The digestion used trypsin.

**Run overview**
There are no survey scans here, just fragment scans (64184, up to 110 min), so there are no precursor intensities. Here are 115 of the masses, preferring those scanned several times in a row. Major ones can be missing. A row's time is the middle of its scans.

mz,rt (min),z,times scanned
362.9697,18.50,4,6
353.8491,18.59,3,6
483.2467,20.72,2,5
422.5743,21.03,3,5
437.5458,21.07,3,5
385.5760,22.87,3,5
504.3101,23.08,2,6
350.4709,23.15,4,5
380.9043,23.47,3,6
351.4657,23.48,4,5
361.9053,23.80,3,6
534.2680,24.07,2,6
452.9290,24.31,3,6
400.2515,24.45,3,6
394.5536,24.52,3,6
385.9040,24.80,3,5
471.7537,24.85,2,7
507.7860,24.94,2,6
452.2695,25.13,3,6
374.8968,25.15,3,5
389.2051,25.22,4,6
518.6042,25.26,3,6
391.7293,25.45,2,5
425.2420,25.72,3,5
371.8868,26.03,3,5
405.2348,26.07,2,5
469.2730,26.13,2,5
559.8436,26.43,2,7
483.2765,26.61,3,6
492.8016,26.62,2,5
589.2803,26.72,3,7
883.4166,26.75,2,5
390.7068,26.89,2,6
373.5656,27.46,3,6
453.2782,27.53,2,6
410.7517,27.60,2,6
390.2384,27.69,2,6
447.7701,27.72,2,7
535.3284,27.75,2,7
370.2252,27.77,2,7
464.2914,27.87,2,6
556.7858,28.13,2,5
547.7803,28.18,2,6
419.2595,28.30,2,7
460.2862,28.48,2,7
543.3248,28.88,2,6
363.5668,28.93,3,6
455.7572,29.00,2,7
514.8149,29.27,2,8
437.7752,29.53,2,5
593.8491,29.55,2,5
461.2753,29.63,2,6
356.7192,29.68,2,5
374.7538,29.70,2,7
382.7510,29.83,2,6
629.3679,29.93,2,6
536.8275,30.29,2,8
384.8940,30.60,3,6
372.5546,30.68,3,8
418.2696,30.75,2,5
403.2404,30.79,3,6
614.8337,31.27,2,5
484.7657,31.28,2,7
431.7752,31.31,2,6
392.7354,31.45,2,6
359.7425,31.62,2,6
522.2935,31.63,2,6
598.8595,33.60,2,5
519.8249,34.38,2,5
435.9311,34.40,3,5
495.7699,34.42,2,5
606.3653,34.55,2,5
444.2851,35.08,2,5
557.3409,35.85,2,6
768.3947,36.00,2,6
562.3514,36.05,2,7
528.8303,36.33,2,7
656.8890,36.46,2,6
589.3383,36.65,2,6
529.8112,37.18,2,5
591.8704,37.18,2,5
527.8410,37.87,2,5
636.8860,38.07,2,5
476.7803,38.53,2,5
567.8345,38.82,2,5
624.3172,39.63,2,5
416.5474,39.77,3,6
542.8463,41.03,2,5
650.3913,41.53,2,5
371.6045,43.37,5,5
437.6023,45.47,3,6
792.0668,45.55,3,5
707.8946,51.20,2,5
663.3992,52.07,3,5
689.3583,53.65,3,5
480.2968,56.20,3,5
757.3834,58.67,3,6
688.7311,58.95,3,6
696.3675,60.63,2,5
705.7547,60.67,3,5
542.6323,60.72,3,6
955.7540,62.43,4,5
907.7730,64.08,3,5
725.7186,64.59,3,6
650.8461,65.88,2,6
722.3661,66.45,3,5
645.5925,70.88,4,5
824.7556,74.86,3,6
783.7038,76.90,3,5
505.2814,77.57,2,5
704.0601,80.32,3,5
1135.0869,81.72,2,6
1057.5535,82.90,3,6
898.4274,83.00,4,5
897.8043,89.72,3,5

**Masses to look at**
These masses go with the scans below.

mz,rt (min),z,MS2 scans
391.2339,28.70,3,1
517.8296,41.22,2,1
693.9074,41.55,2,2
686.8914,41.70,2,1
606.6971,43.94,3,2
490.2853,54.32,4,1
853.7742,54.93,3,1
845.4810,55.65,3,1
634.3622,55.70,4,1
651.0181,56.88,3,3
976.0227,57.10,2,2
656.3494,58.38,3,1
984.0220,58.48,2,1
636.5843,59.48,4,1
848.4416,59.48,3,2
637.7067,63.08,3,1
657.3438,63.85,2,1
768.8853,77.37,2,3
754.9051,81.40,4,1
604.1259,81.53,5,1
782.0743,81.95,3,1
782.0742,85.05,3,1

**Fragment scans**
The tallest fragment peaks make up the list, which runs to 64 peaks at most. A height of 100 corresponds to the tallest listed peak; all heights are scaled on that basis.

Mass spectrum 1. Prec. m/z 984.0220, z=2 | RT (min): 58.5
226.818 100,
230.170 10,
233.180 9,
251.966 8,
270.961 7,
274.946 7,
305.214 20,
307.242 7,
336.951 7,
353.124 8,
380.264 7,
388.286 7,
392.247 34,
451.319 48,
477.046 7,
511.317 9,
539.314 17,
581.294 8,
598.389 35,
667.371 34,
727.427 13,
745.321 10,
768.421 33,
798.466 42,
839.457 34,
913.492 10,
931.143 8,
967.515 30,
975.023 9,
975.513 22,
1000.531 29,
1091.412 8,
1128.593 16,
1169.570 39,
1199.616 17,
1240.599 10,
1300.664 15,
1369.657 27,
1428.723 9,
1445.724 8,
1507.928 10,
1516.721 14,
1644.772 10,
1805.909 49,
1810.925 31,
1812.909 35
Candidates: {"(tmtpro)-SFQTAQSDAEFK(tmtpro)": 0.99}
Matched peaks: 451.319 [y1+], 798.466 [y4+], 1169.570 [b8+], 598.389 [y2+], 839.457 [b5+], 392.247 [b1+], 667.371 [b3+], 768.421 [b4+], 967.515 [b6+], 1000.531 [y6+], 1369.657 [b10+], 975.513 [parent-NH3++], 305.214 [tag ion], 1199.616 [y8+], 539.314 [b2+], 1128.593 [y7+], 1300.664 [y9+], 1516.721 [b11+], 727.427 [y3+], 1240.599 [b9+], 913.492 [y5+], 975.023 [parent-H2O++], 511.317 [a2+], 1428.723 [y10+]

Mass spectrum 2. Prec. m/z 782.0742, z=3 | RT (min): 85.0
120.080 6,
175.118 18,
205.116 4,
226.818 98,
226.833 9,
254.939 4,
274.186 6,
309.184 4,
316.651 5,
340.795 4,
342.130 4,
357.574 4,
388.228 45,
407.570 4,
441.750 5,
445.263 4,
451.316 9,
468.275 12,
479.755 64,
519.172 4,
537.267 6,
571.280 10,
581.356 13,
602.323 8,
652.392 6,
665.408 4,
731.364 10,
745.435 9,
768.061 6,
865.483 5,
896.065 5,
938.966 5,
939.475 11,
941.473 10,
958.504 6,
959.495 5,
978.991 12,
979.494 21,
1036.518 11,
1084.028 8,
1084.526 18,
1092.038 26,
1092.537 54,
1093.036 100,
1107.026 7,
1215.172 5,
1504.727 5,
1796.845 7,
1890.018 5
Candidates: {"(tmtpro)-YIAETFLEDAREVN(deam)NVR": 0.99}
Matched peaks: 479.755 [y8++], 388.228 [y3+], 979.494 [b14++ M+1], 175.118 [y1+], 581.356 [b2+], 468.275 [b1+], 978.991 [b14++], 731.364 [y6+], 941.473 [y8-NH3+], 602.323 [y5+], 120.080 [immonium F], 274.186 [y2+], 652.392 [b3+], 537.267 [y9++], 958.504 [y8+], 938.966 [y16++]

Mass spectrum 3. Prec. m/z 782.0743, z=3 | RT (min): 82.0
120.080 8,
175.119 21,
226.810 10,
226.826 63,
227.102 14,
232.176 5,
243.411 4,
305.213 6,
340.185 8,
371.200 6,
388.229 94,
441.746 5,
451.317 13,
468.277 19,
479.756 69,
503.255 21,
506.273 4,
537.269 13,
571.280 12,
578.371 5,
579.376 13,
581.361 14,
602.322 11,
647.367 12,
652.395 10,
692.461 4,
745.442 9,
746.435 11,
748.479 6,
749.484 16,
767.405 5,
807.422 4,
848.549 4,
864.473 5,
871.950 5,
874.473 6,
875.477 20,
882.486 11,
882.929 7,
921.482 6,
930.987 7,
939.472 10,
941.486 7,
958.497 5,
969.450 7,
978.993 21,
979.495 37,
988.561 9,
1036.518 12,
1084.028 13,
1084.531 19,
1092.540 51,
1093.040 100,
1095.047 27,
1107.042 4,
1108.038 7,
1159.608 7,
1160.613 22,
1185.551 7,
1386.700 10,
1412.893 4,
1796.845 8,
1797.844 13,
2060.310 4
The same precursor as scan 2, but 3 min earlier. Recurring here: that scan's b3+, b14++, y1+, y3+, y5+, y8+, y8++ and y9++.
Candidates: {"(tmtpro)-YIAETFLEDAREVN(deam)NVR": 0.99}
Matched peaks: 388.229 [y3+], 479.756 [y8++], 979.495 [b14++ M+1], 503.255 [y4+], 978.993 [b14++], 175.119 [y1+], 468.277 [b1+], 581.361 [b2+], 537.269 [y9++], 602.322 [y5+], 882.486 [b5+], 652.395 [b3+], 1386.700 [b9+], 120.080 [immonium F], 941.486 [y8-NH3+], 1185.551 [y10-NH3+], 305.213 [tag ion], 371.200 [y3-NH3+], 921.482 [b13++], 864.473 [b5-H2O+], 871.950 [b12++], 958.497 [y8+], 807.422 [b11++]

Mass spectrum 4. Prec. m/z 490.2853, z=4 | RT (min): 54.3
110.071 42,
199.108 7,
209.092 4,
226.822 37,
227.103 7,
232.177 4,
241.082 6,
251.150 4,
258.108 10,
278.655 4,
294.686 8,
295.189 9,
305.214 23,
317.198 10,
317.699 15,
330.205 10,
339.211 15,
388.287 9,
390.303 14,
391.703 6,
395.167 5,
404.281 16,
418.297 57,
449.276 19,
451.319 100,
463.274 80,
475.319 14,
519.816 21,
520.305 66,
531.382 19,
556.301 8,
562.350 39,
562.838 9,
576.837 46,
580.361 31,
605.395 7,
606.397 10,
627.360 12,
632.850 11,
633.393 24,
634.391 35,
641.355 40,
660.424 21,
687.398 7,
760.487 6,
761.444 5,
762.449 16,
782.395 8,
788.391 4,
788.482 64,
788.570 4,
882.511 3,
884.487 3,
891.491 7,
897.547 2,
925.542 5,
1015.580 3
Candidates: {"(tmtpro)-IIEQHINEPEK(tmtpro)": 0.99}
Matched peaks: 451.319 [y1+], 463.274 [b5++], 788.482 [b4+], 418.297 [b1+], 576.837 [b7++], 110.071 [immonium H], 641.355 [b8++], 562.350 [y2-H2O+], 580.361 [y2+], 305.214 [tag ion], 519.816 [b6++], 660.424 [b3+], 531.382 [b2+], 339.211 [y3++], 390.303 [a1+], 632.850 [b8-NH3++], 330.205 [y3-H2O++], 258.108 [internal-EQ], 227.103 [internal-EP], 199.108 [internal-EP-CO], 760.487 [a4+], 395.167 [internal-EQH], 925.542 [b5+], 209.092 [internal-EP-H2O], 251.150 [internal-HI], 1015.580 [y6-H2O+], 897.547 [a5+]

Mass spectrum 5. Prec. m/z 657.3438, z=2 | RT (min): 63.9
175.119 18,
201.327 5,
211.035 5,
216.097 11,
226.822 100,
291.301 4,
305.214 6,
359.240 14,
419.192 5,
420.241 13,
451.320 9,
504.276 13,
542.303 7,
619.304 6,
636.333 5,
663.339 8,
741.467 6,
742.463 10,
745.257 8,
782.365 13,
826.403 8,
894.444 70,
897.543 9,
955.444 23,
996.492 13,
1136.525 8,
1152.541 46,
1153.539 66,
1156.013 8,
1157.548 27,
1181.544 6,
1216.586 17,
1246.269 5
Candidates: {"(tmtpro)-DWGYELAR": 0.95}
Matched peaks: 894.444 [y7+], 955.444 [b5+], 175.119 [y1+], 359.240 [y3+], 420.241 [b1+], 826.403 [b4+], 663.339 [b3+], 305.214 [tag ion]

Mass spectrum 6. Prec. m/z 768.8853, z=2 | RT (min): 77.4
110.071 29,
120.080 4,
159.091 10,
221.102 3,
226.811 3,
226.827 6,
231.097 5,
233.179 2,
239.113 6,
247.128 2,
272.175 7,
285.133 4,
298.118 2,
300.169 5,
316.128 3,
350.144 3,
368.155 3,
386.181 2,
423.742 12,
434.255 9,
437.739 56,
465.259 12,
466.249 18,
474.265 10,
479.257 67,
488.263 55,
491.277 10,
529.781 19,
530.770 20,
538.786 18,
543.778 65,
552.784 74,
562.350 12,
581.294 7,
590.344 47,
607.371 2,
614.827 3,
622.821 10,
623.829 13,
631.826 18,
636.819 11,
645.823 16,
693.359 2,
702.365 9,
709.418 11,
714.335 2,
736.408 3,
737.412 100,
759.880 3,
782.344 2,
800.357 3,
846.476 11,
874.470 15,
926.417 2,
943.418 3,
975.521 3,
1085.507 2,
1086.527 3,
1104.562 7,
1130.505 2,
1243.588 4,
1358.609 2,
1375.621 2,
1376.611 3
Candidates: {"(tmtpro)-EGVFHTEWLD": 0.99}
Matched peaks: 737.412 [b4+], 552.784 [b7++], 479.257 [b6-H2O++], 543.778 [b7-H2O++], 437.739 [b5++], 488.263 [b6++], 590.344 [b3+], 110.071 [immonium H], 645.823 [b8++], 874.470 [b5+], 562.350 [a3+], 636.819 [b8-H2O++], 846.476 [a5+], 709.418 [a4+], 491.277 [b2+], 159.091 [immonium W], 434.255 [b1+], 702.365 [b9++], 272.175 [internal-WL-CO], 1104.562 [b7+], 239.113 [internal-HT], 300.169 [internal-WL], 231.097 [internal-TE], 120.080 [immonium F], 285.133 [internal-FH], 800.357 [y6+], 316.128 [internal-EW], 759.880 [parent-H2O++], 368.155 [internal-HTE], 975.521 [b6+], 350.144 [internal-HTE-H2O], 221.102 [internal-HT-H2O], 386.181 [internal-FHT], 693.359 [b9-H2O++], 782.344 [y6-H2O+], 1085.507 [y9-H2O+], 298.118 [internal-EW-H2O], 247.128 [y2+]

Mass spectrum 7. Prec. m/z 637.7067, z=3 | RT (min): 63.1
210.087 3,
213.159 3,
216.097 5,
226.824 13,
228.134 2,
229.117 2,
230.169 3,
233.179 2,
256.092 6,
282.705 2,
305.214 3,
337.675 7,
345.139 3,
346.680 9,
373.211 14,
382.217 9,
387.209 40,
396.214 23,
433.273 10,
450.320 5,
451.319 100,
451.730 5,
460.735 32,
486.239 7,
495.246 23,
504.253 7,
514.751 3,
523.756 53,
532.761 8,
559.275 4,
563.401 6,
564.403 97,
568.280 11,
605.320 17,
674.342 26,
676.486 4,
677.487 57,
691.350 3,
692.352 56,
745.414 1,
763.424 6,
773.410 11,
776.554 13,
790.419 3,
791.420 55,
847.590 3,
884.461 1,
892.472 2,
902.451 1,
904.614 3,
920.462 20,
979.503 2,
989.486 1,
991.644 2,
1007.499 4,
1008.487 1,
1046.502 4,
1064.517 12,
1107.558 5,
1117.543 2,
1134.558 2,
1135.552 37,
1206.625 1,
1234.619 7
Candidates: {"(tmtpro)-QGDSVESGAVLIK(tmtpro)": 0.99}
Matched peaks: 451.319 [y1+], 564.403 [y2+], 677.487 [y3+], 692.352 [b4+], 791.420 [b5+], 1135.552 [b9+], 674.342 [b4-H2O+], 920.462 [b6+], 605.320 [b3+], 776.554 [y4+], 1064.517 [b8+], 773.410 [b5-H2O+], 433.273 [b1+], 1234.619 [b10+], 763.424 [a5+], 1107.558 [a9+], 216.097 [internal-SGA], 1046.502 [b8-H2O+], 1007.499 [b7+], 305.214 [tag ion], 345.139 [internal-ESGA], 213.159 [internal-VL], 904.614 [y6+], 847.590 [y5+], 991.644 [y7+], 1117.543 [b9-H2O+], 229.117 [internal-VE], 228.134 [internal-GAV], 282.705 [y2++], 979.503 [a7+], 892.472 [a6+], 902.451 [b6-H2O+], 989.486 [b7-H2O+], 1206.625 [a10+]

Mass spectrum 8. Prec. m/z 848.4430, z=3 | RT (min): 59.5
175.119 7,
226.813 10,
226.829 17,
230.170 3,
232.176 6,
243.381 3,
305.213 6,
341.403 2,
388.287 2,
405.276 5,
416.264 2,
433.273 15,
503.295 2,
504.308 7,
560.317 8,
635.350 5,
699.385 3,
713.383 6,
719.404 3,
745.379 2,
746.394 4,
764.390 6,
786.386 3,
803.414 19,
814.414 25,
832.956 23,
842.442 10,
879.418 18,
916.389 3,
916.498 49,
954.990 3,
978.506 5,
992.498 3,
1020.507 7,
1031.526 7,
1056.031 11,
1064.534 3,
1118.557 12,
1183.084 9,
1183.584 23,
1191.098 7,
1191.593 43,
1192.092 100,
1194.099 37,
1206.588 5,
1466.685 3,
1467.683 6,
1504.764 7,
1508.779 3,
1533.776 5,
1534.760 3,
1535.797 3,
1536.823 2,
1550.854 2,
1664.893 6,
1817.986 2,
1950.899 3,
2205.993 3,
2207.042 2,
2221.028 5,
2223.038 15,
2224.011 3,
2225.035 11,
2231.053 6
Candidates: {"(tmtpro)-QAMEDNK(tmtpro)SDIGWGSQIR": 0.99}
Matched peaks: 916.498 [y8+], 814.414 [b9++], 832.956 [y12++], 803.414 [y7+], 879.418 [b5+], 433.273 [b1+], 1118.557 [y10+], 1056.031 [y16++], 842.442 [parent-H2O+++], 560.317 [y5+], 1020.507 [y15++], 175.119 [y1+], 1031.526 [y9+], 504.308 [b2+], 713.383 [b7++], 764.390 [b4+], 305.213 [tag ion], 1664.893 [y12+], 635.350 [b3+], 405.276 [a1+], 746.394 [y6+], 992.498 [b12++], 954.990 [y14++], 786.386 [y7-NH3+], 1064.534 [b14++], 416.264 [y3+], 503.295 [y4+], 1550.854 [y11+]

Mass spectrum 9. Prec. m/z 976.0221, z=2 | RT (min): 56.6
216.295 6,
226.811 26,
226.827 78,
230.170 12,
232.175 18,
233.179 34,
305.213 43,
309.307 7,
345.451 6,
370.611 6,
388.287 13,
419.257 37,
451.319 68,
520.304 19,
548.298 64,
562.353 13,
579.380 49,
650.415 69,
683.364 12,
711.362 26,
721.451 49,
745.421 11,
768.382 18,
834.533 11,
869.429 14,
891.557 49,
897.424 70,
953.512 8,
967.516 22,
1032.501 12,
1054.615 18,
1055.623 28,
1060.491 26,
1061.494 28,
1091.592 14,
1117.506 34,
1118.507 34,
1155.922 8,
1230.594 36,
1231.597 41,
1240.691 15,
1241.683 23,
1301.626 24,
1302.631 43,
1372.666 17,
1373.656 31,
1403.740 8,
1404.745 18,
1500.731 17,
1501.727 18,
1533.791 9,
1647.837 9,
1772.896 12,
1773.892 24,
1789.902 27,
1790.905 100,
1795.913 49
Candidates: {"(tmtpro)-NEYGEYGLAAQK(tmtpro)": 0.99}
Matched peaks: 897.424 [b5+], 650.415 [y3+], 451.319 [y1+], 548.298 [b2+], 721.451 [y4+], 891.557 [y6+], 579.380 [y2+], 305.213 [tag ion], 1231.597 [b8+ M+1], 419.257 [b1+], 1230.594 [b8+], 1118.507 [b7+ M+1], 1117.506 [b7+], 1061.494 [b6+ M+1], 711.362 [b3+], 1060.491 [b6+], 1301.626 [b9+], 967.516 [parent-NH3++], 520.304 [a2+], 1501.727 [b11+ M+1], 1054.615 [y7+], 768.382 [b4+], 1372.666 [b10+], 1500.731 [b11+], 1240.691 [y9+], 869.429 [a5+], 562.353 [y2-NH3+], 683.364 [a3+], 834.533 [y5+], 1403.740 [y10+]

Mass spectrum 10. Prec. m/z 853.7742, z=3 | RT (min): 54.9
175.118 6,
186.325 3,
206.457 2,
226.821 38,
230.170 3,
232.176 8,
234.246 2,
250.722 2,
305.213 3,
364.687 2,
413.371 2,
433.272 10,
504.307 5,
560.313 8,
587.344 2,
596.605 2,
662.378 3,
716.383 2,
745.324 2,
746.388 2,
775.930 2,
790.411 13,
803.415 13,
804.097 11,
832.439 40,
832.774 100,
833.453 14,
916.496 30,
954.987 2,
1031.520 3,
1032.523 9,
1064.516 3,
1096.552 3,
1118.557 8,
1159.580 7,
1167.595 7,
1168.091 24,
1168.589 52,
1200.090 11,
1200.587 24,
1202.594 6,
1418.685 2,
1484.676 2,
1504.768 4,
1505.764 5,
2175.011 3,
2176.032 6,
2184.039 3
Against scan 8, this peptide measures about 15.99 Da heavier. Recurring here: scan 8's y1+, y5+, y6+, y7+, y8+, y9+, y10+ and y14++.
Candidates: {"(tmtpro)-QAM(ox)EDNK(tmtpro)SDIGWGSQIR": 0.99}
Matched peaks: 832.774 [parent-CH4SO+++ M+1], 832.439 [parent-CH4SO+++], 916.496 [y8+], 803.415 [y7+], 433.272 [b1+], 1118.557 [y10+], 560.313 [y5+], 175.118 [y1+], 504.307 [b2+], 1031.520 [y9+], 305.213 [tag ion], 954.987 [y14++], 775.930 [y11++], 716.383 [b4-CH4SO+], 587.344 [b3-CH4SO+], 746.388 [y6+]

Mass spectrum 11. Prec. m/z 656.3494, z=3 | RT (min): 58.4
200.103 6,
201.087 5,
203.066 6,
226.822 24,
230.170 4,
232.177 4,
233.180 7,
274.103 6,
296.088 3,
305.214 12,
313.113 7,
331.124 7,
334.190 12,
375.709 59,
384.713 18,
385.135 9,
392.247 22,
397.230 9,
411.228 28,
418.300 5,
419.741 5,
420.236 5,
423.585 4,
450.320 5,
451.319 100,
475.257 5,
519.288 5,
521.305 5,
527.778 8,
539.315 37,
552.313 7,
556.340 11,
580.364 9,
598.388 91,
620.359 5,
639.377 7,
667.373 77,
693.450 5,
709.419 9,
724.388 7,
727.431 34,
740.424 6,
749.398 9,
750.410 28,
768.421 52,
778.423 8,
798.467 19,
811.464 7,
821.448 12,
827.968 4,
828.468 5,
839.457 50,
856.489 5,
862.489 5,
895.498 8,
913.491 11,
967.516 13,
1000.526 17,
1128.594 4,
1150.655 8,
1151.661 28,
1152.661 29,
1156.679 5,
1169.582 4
Same neutral mass as scan 1, in a different charge state and at about the same time. Recurring here: scan 1's b8+, y1+, y2+, y3+, y4+, y5+, y6+ and y7+.
Candidates: {"(tmtpro)-SFQTAQSDAEFK(tmtpro)": 0.99}
Matched peaks: 451.319 [y1+], 598.388 [y2+], 667.373 [b3+], 768.421 [b4+], 839.457 [b5+], 539.315 [b2+], 727.431 [y3+], 750.410 [b4-H2O+], 392.247 [b1+], 798.467 [y4+], 1000.526 [y6+], 967.516 [b6+], 305.214 [tag ion], 821.448 [b5-H2O+], 913.491 [y5+], 709.419 [y3-H2O+], 811.464 [a5+], 331.124 [internal-QSD], 639.377 [a3+], 313.113 [internal-QSD-H2O], 200.103 [internal-AQ], 740.424 [a4+], 203.066 [internal-SD], 274.103 [internal-SDA], 201.087 [internal-AE], 521.305 [b2-H2O+], 1128.594 [y7+], 1169.582 [b8+]

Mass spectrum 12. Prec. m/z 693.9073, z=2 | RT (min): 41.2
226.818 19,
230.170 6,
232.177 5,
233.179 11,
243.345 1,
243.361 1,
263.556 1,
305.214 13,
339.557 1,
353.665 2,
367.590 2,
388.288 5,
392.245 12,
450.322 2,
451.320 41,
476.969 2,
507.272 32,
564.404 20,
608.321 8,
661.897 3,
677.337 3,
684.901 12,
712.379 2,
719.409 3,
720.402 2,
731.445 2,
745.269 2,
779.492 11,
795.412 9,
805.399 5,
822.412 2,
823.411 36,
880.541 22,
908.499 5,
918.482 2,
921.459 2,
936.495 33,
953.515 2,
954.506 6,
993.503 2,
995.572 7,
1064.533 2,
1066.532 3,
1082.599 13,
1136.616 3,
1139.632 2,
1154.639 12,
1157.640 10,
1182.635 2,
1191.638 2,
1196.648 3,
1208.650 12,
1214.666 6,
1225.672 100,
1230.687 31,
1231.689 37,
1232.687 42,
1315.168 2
Candidates: {"(tmtpro)-SDTSQLK(tmtpro)": 0.95}
Matched peaks: 451.320 [y1+], 823.411 [b5+], 936.495 [b6+], 507.272 [b2+], 880.541 [y5+], 564.404 [y2+], 305.214 [tag ion], 392.245 [b1+], 684.901 [parent-H2O++], 779.492 [y4+], 795.412 [a5+], 608.321 [b3+], 995.572 [y6+], 908.499 [a6+], 805.399 [b5-H2O+], 677.337 [b4-H2O+], 918.482 [b6-H2O+]

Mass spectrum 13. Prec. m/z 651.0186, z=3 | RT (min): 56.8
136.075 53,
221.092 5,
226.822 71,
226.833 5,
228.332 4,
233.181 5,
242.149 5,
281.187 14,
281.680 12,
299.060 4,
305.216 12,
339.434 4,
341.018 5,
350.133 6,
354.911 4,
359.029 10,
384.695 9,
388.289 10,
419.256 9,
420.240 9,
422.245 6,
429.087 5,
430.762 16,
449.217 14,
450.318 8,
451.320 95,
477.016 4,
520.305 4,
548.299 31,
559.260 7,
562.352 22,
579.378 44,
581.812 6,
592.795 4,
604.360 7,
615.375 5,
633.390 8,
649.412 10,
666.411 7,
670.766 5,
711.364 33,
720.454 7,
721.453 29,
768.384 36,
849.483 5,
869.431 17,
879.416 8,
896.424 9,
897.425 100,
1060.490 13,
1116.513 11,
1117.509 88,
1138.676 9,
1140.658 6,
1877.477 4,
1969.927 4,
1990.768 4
The same neutral mass as scan 9, in a different charge state and at about the same time. The peaks in common include that scan's b3+, b4+, b5+, b6+, b7+, y1+, y2+ and y4+.
Candidates: {"(tmtpro)-NEYGEYGLAAQK(tmtpro)": 0.99}
Matched peaks: 897.425 [b5+], 451.320 [y1+], 1117.509 [b7+], 136.075 [immonium Y], 579.378 [y2+], 768.384 [b4+], 711.364 [b3+], 548.299 [b2+], 721.453 [y4+], 562.352 [y2-NH3+], 869.431 [a5+], 1060.490 [b6+], 305.216 [tag ion], 281.680 [y2-NH3++], 419.256 [b1+], 879.416 [b5-H2O+], 633.390 [y3-NH3+], 350.133 [internal-EYG], 242.149 [internal-GLA], 221.092 [internal-YG], 520.305 [a2+]

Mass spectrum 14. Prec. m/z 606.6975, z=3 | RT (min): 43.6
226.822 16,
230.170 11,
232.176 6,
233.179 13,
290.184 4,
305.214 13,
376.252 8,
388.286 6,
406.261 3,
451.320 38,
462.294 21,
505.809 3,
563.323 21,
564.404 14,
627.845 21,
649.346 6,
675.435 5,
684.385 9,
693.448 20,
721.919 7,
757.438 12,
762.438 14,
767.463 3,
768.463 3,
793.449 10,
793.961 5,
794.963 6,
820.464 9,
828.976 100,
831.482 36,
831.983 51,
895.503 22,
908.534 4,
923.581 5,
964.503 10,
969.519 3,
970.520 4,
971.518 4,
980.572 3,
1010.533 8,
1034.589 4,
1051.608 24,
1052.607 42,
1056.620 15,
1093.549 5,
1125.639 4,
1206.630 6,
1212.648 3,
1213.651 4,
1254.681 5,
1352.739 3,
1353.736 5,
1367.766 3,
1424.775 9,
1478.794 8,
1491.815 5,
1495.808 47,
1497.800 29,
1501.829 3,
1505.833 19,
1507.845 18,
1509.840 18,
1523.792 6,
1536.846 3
Candidates: {"(tmtpro)-AK(tmtpro)DSDEIK(tmtpro)": 0.99}
Matched peaks: 451.320 [y1+], 895.503 [y5+], 462.294 [b3++], 627.845 [b6++], 563.323 [b5++], 693.448 [y3+], 564.404 [y2+], 305.214 [tag ion], 684.385 [b7++], 376.252 [b1+], 1010.533 [y6+], 721.919 [y7++], 1254.681 [b6+], 923.581 [b3+], 675.435 [y3-H2O+], 1125.639 [b5+], 505.809 [b4++], 1367.766 [b7+]

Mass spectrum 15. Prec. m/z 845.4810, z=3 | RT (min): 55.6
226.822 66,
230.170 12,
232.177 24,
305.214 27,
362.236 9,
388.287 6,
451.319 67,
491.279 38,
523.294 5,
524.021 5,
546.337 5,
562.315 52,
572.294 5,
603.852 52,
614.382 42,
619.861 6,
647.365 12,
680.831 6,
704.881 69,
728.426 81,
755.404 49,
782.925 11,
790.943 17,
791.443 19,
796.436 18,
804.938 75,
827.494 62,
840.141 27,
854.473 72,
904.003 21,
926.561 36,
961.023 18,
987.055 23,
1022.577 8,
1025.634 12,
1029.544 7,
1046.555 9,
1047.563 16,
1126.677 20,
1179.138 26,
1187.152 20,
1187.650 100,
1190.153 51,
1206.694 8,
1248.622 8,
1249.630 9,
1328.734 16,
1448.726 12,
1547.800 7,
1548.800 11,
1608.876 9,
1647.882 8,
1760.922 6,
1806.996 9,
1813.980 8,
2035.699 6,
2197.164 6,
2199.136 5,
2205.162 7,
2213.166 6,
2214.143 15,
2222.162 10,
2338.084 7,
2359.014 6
Candidates: {"(tmtpro)-GEAPK(tmtpro)DSDTVVVNYK(tmtpro)": 0.99}
Matched peaks: 728.426 [y3+], 804.938 [b10++], 854.473 [b11++], 704.881 [b8++], 451.319 [y1+], 827.494 [y4+], 603.852 [b6++], 562.315 [b3+], 755.404 [b9++], 614.382 [y2+], 491.279 [b2+], 926.561 [y5+], 305.214 [tag ion], 987.055 [y12++], 904.003 [b12++], 1126.677 [y7+], 961.023 [b13++], 1328.734 [y9+], 647.365 [b7++], 1025.634 [y6+], 1806.996 [b12+], 362.236 [b1+], 1608.876 [b10+], 1206.694 [b6+], 1022.577 [y13++], 546.337 [b5++]

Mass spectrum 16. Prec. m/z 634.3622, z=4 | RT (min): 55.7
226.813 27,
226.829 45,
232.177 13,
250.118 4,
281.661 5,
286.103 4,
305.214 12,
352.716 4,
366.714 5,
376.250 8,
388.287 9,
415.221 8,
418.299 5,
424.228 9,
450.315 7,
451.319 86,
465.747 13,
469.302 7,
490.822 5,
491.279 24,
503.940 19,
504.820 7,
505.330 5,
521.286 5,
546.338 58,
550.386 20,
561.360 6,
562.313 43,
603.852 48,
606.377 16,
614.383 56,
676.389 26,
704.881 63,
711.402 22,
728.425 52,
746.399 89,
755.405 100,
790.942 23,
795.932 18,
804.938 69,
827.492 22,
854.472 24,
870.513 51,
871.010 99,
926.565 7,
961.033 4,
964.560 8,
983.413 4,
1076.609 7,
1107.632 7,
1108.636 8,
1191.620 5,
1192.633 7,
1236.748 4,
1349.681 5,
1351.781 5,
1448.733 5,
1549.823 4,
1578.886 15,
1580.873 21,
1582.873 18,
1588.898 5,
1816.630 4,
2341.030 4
Same neutral mass as scan 15, at another charge and at about the same time. The peaks in common include that scan's b10++, b11++, b13++, y1+, y2+, y3+, y4+ and y5+.
Candidates: {"(tmtpro)-GEAPK(tmtpro)DSDTVVVNYK(tmtpro)": 0.99}
Matched peaks: 755.405 [b9++], 746.399 [b9-H2O++], 451.319 [y1+], 804.938 [b10++], 704.881 [b8++], 546.338 [b5++], 614.383 [y2+], 728.425 [y3+], 603.852 [b6++], 562.313 [b3+], 491.279 [b2+], 854.472 [b11++], 711.402 [y3-NH3+], 827.492 [y4+], 795.932 [b10-H2O++], 305.214 [tag ion], 415.221 [internal-DTVV], 926.565 [y5+], 961.033 [b13++]

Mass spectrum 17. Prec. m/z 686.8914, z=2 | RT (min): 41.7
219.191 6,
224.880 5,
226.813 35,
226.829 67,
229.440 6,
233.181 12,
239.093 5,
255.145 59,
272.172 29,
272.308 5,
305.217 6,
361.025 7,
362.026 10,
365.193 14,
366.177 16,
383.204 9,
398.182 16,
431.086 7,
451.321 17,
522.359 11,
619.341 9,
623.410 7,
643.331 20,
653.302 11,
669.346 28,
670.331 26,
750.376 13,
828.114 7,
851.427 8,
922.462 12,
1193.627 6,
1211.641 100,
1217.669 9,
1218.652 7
Candidates: {"(tmtpro)-GAGEMTAK(tmtpro)": 0.75}
Matched peaks: 451.321 [y1+], 750.376 [b5+], 922.462 [b7+], 522.359 [y2+], 619.341 [b4+], 851.427 [b6+], 623.410 [y3+], 305.217 [tag ion]

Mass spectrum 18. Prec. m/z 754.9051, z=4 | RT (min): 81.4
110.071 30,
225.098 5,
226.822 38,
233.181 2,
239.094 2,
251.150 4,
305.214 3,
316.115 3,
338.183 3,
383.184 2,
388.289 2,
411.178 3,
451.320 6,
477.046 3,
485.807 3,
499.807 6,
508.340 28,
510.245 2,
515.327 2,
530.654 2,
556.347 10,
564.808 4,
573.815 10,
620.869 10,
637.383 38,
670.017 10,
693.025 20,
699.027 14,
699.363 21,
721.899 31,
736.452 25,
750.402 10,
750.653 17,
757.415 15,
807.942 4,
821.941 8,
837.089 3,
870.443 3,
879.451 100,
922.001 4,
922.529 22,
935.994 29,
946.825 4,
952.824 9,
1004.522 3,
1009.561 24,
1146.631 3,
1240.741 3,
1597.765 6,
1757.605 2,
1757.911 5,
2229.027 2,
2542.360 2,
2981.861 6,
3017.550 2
Candidates: {"(tmtpro)-ARPQQILESDAEDIHSWVEGK(tmtpro)": 0.99}
Matched peaks: 879.451 [b13++], 637.383 [y3+], 721.899 [b10++], 110.071 [immonium H], 935.994 [b14++], 508.340 [y2+], 736.452 [y4+], 1009.561 [y6+], 922.529 [y5+], 699.363 [b16+++ M+1], 750.653 [parent-NH3++++], 757.415 [b11++], 699.027 [b16+++], 750.402 [parent-H2O++++], 556.347 [b7++], 620.869 [b8++], 670.017 [b15+++], 573.815 [y7++], 821.941 [b12++], 451.320 [y1+], 499.807 [b6++], 225.098 [internal-HS], 564.808 [y7-H2O++], 251.150 [internal-IH], 411.178 [internal-HSW], 837.089 [b19+++], 305.214 [tag ion], 870.443 [b13-H2O++], 1004.522 [b15++], 338.183 [internal-IHS], 1240.741 [b8+], 316.115 [internal-DAE], 510.245 [internal-HSWV], 515.327 [b2-NH3+]

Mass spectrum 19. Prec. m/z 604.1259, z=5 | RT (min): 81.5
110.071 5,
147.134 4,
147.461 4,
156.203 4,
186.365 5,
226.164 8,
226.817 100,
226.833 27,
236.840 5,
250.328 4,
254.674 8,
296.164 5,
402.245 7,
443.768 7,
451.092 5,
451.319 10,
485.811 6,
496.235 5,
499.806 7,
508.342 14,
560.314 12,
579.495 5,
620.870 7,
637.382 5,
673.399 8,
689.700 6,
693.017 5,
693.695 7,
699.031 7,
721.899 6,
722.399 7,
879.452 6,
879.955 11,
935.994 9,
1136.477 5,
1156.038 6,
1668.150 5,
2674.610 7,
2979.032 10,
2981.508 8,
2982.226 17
Same neutral mass as scan 18, at another charge and at about the same time. The peaks in common include scan 18's b8++, b10++, b13++, b14++, b16+++, y1+, y2+ and y3+.
Candidates: {"(tmtpro)-ARPQQILESDAEDIHSWVEGK(tmtpro)": 0.90}
Matched peaks: 508.342 [y2+], 879.955 [b13++ M+1], 451.319 [y1+], 935.994 [b14++], 254.674 [y2++], 226.164 [y1++], 699.031 [b16+++], 620.870 [b8++], 722.399 [b10++ M+1], 499.806 [b6++], 721.899 [b10++], 879.452 [b13++], 637.382 [y3+], 110.071 [immonium H]

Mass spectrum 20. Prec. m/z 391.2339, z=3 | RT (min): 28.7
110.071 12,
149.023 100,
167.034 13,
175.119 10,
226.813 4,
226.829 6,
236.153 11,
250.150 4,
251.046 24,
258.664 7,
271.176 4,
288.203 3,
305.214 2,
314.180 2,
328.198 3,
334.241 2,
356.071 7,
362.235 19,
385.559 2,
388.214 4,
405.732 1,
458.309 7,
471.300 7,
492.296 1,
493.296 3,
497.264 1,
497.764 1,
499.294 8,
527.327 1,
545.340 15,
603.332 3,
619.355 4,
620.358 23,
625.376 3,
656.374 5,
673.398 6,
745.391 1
Candidates: {"(tmtpro)-GHQSGIIR": 0.99}
Matched peaks: 362.235 [b1+], 545.340 [y5+], 110.071 [immonium H], 175.119 [y1+], 499.294 [b2+], 458.309 [y4+], 471.300 [a2+], 673.398 [y6+], 656.374 [y6-NH3+], 250.150 [b2++], 271.176 [y2-NH3+], 288.203 [y2+], 328.198 [y6-H2O++], 385.559 [parent-NH3+++], 334.241 [a1+], 314.180 [b3++], 305.214 [tag ion], 405.732 [y7++], 527.327 [y5-H2O+]

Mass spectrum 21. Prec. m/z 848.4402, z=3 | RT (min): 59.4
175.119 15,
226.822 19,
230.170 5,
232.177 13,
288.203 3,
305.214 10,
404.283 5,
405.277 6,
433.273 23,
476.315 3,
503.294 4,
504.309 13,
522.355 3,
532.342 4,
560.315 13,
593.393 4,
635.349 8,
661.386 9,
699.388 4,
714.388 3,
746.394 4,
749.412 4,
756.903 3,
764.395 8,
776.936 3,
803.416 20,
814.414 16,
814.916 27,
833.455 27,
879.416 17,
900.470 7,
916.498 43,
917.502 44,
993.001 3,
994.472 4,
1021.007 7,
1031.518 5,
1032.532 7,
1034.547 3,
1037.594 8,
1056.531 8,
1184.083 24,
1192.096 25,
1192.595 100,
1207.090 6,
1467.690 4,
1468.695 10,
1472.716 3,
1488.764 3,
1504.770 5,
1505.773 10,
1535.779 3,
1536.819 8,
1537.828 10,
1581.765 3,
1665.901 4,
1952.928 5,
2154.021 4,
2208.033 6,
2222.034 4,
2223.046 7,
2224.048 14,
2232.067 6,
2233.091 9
Same precursor as scan 8 and at about the same time. Shared peaks include that scan's b9++, y1+, y4+, y5+, y6+, y7+, y8+ and y9+.
Candidates: {"(tmtpro)-QAMEDNK(tmtpro)SDIGWGSQIR": 0.99}
Matched peaks: 917.502 [y8+ M+1], 916.498 [y8+], 814.916 [b9++ M+1], 433.273 [b1+], 803.416 [y7+], 879.416 [b5+], 814.414 [b9++], 175.119 [y1+], 560.315 [y5+], 504.309 [b2+], 305.214 [tag ion], 635.349 [b3+], 764.395 [b4+], 405.277 [a1+], 1031.518 [y9+], 746.394 [y6+], 503.294 [y4+], 749.412 [internal-DNK(tmtpro)S], 476.315 [a2+], 288.203 [y2+], 756.903 [b8++]

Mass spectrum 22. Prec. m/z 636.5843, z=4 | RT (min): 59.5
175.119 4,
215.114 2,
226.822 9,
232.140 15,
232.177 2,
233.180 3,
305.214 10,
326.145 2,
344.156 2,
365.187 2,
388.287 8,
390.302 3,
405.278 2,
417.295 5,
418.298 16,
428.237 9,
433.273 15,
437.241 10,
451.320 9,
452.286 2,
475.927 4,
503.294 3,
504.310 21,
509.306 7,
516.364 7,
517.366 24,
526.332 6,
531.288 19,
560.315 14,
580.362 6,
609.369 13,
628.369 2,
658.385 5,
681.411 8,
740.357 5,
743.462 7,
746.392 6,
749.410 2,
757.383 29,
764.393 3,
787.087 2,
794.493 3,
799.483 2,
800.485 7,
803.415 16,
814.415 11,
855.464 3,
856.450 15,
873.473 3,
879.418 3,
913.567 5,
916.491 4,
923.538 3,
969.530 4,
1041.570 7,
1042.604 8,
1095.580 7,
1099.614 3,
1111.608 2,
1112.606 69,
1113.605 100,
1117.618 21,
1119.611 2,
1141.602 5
Same neutral mass as scan 8, in a different charge state and at about the same time. Recurring here: scan 8's b5+, b9++, y1+, y4+, y5+, y6+, y7+ and y8+.
Candidates: {"(tmtpro)-QAMEDNK(tmtpro)SDIGWGSQIR": 0.99}
Matched peaks: 504.310 [b2+], 803.415 [y7+], 433.273 [b1+], 560.315 [y5+], 814.415 [b9++], 305.214 [tag ion], 746.392 [y6+], 916.491 [y8+], 175.119 [y1+], 879.418 [b5+], 503.294 [y4+], 764.393 [b4+], 405.278 [a1+], 365.187 [y6-NH3++]
Probable second peptide in the scan: (tmtpro)-LVPEGIEGR, charge 2, m/z 637.38; its peaks: 232.140 [y2+], 517.366 [b2+], 531.288 [y5+], 743.462 [b4+], 757.383 [y7+], 800.485 [b5+], 856.450 [y8+], 913.567 [b6+], 1042.604 [b7+]

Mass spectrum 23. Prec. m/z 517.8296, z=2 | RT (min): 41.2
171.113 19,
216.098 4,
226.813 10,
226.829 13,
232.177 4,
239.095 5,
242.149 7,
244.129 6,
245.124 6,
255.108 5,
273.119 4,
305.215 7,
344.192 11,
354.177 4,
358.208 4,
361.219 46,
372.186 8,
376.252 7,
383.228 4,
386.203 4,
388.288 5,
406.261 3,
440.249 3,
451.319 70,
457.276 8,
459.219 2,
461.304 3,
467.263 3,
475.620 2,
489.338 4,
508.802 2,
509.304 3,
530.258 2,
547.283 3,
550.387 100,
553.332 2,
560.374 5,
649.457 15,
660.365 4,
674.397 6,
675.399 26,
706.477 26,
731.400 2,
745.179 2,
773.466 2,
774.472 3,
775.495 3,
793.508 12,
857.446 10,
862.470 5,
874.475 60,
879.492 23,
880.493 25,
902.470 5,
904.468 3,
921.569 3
Candidates: {"LGASGVVK(tmtpro)": 0.99}
Matched peaks: 550.387 [y2+], 451.319 [y1+], 706.477 [y4+], 171.113 [b2+], 649.457 [y3+], 793.508 [y5+], 242.149 [b3+], 305.215 [tag ion], 244.129 [internal-SGV], 358.208 [a5+], 216.098 [internal-GAS], 273.119 [internal-GASG], 386.203 [b5+], 467.263 [b6-H2O+], 775.495 [y5-H2O+], 921.569 [y7+]

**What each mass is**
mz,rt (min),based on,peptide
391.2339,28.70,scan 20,(tmtpro)-GHQSGIIR
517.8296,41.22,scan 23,LGASGVVK(tmtpro)
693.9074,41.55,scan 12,(tmtpro)-SDTSQLK(tmtpro)
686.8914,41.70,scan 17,(tmtpro)-GAGEMTAK(tmtpro) (uncertain)
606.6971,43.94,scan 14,(tmtpro)-AK(tmtpro)DSDEIK(tmtpro)
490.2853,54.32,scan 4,(tmtpro)-IIEQHINEPEK(tmtpro)
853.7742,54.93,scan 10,(tmtpro)-QAM(ox)EDNK(tmtpro)SDIGWGSQIR
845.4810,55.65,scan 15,(tmtpro)-GEAPK(tmtpro)DSDTVVVNYK(tmtpro)
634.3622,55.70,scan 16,(tmtpro)-GEAPK(tmtpro)DSDTVVVNYK(tmtpro)
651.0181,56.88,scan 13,(tmtpro)-NEYGEYGLAAQK(tmtpro)
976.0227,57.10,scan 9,(tmtpro)-NEYGEYGLAAQK(tmtpro)
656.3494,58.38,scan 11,(tmtpro)-SFQTAQSDAEFK(tmtpro)
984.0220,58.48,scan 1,(tmtpro)-SFQTAQSDAEFK(tmtpro)
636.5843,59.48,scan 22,(tmtpro)-QAMEDNK(tmtpro)SDIGWGSQIR
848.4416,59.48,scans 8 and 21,(tmtpro)-QAMEDNK(tmtpro)SDIGWGSQIR
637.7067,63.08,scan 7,(tmtpro)-QGDSVESGAVLIK(tmtpro)
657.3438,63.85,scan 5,(tmtpro)-DWGYELAR
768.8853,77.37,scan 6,(tmtpro)-EGVFHTEWLD
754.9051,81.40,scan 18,(tmtpro)-ARPQQILESDAEDIHSWVEGK(tmtpro)
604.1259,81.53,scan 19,(tmtpro)-ARPQQILESDAEDIHSWVEGK(tmtpro)
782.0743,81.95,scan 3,(tmtpro)-YIAETFLEDAREVN(deam)NVR
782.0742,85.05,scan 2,(tmtpro)-YIAETFLEDAREVN(deam)NVR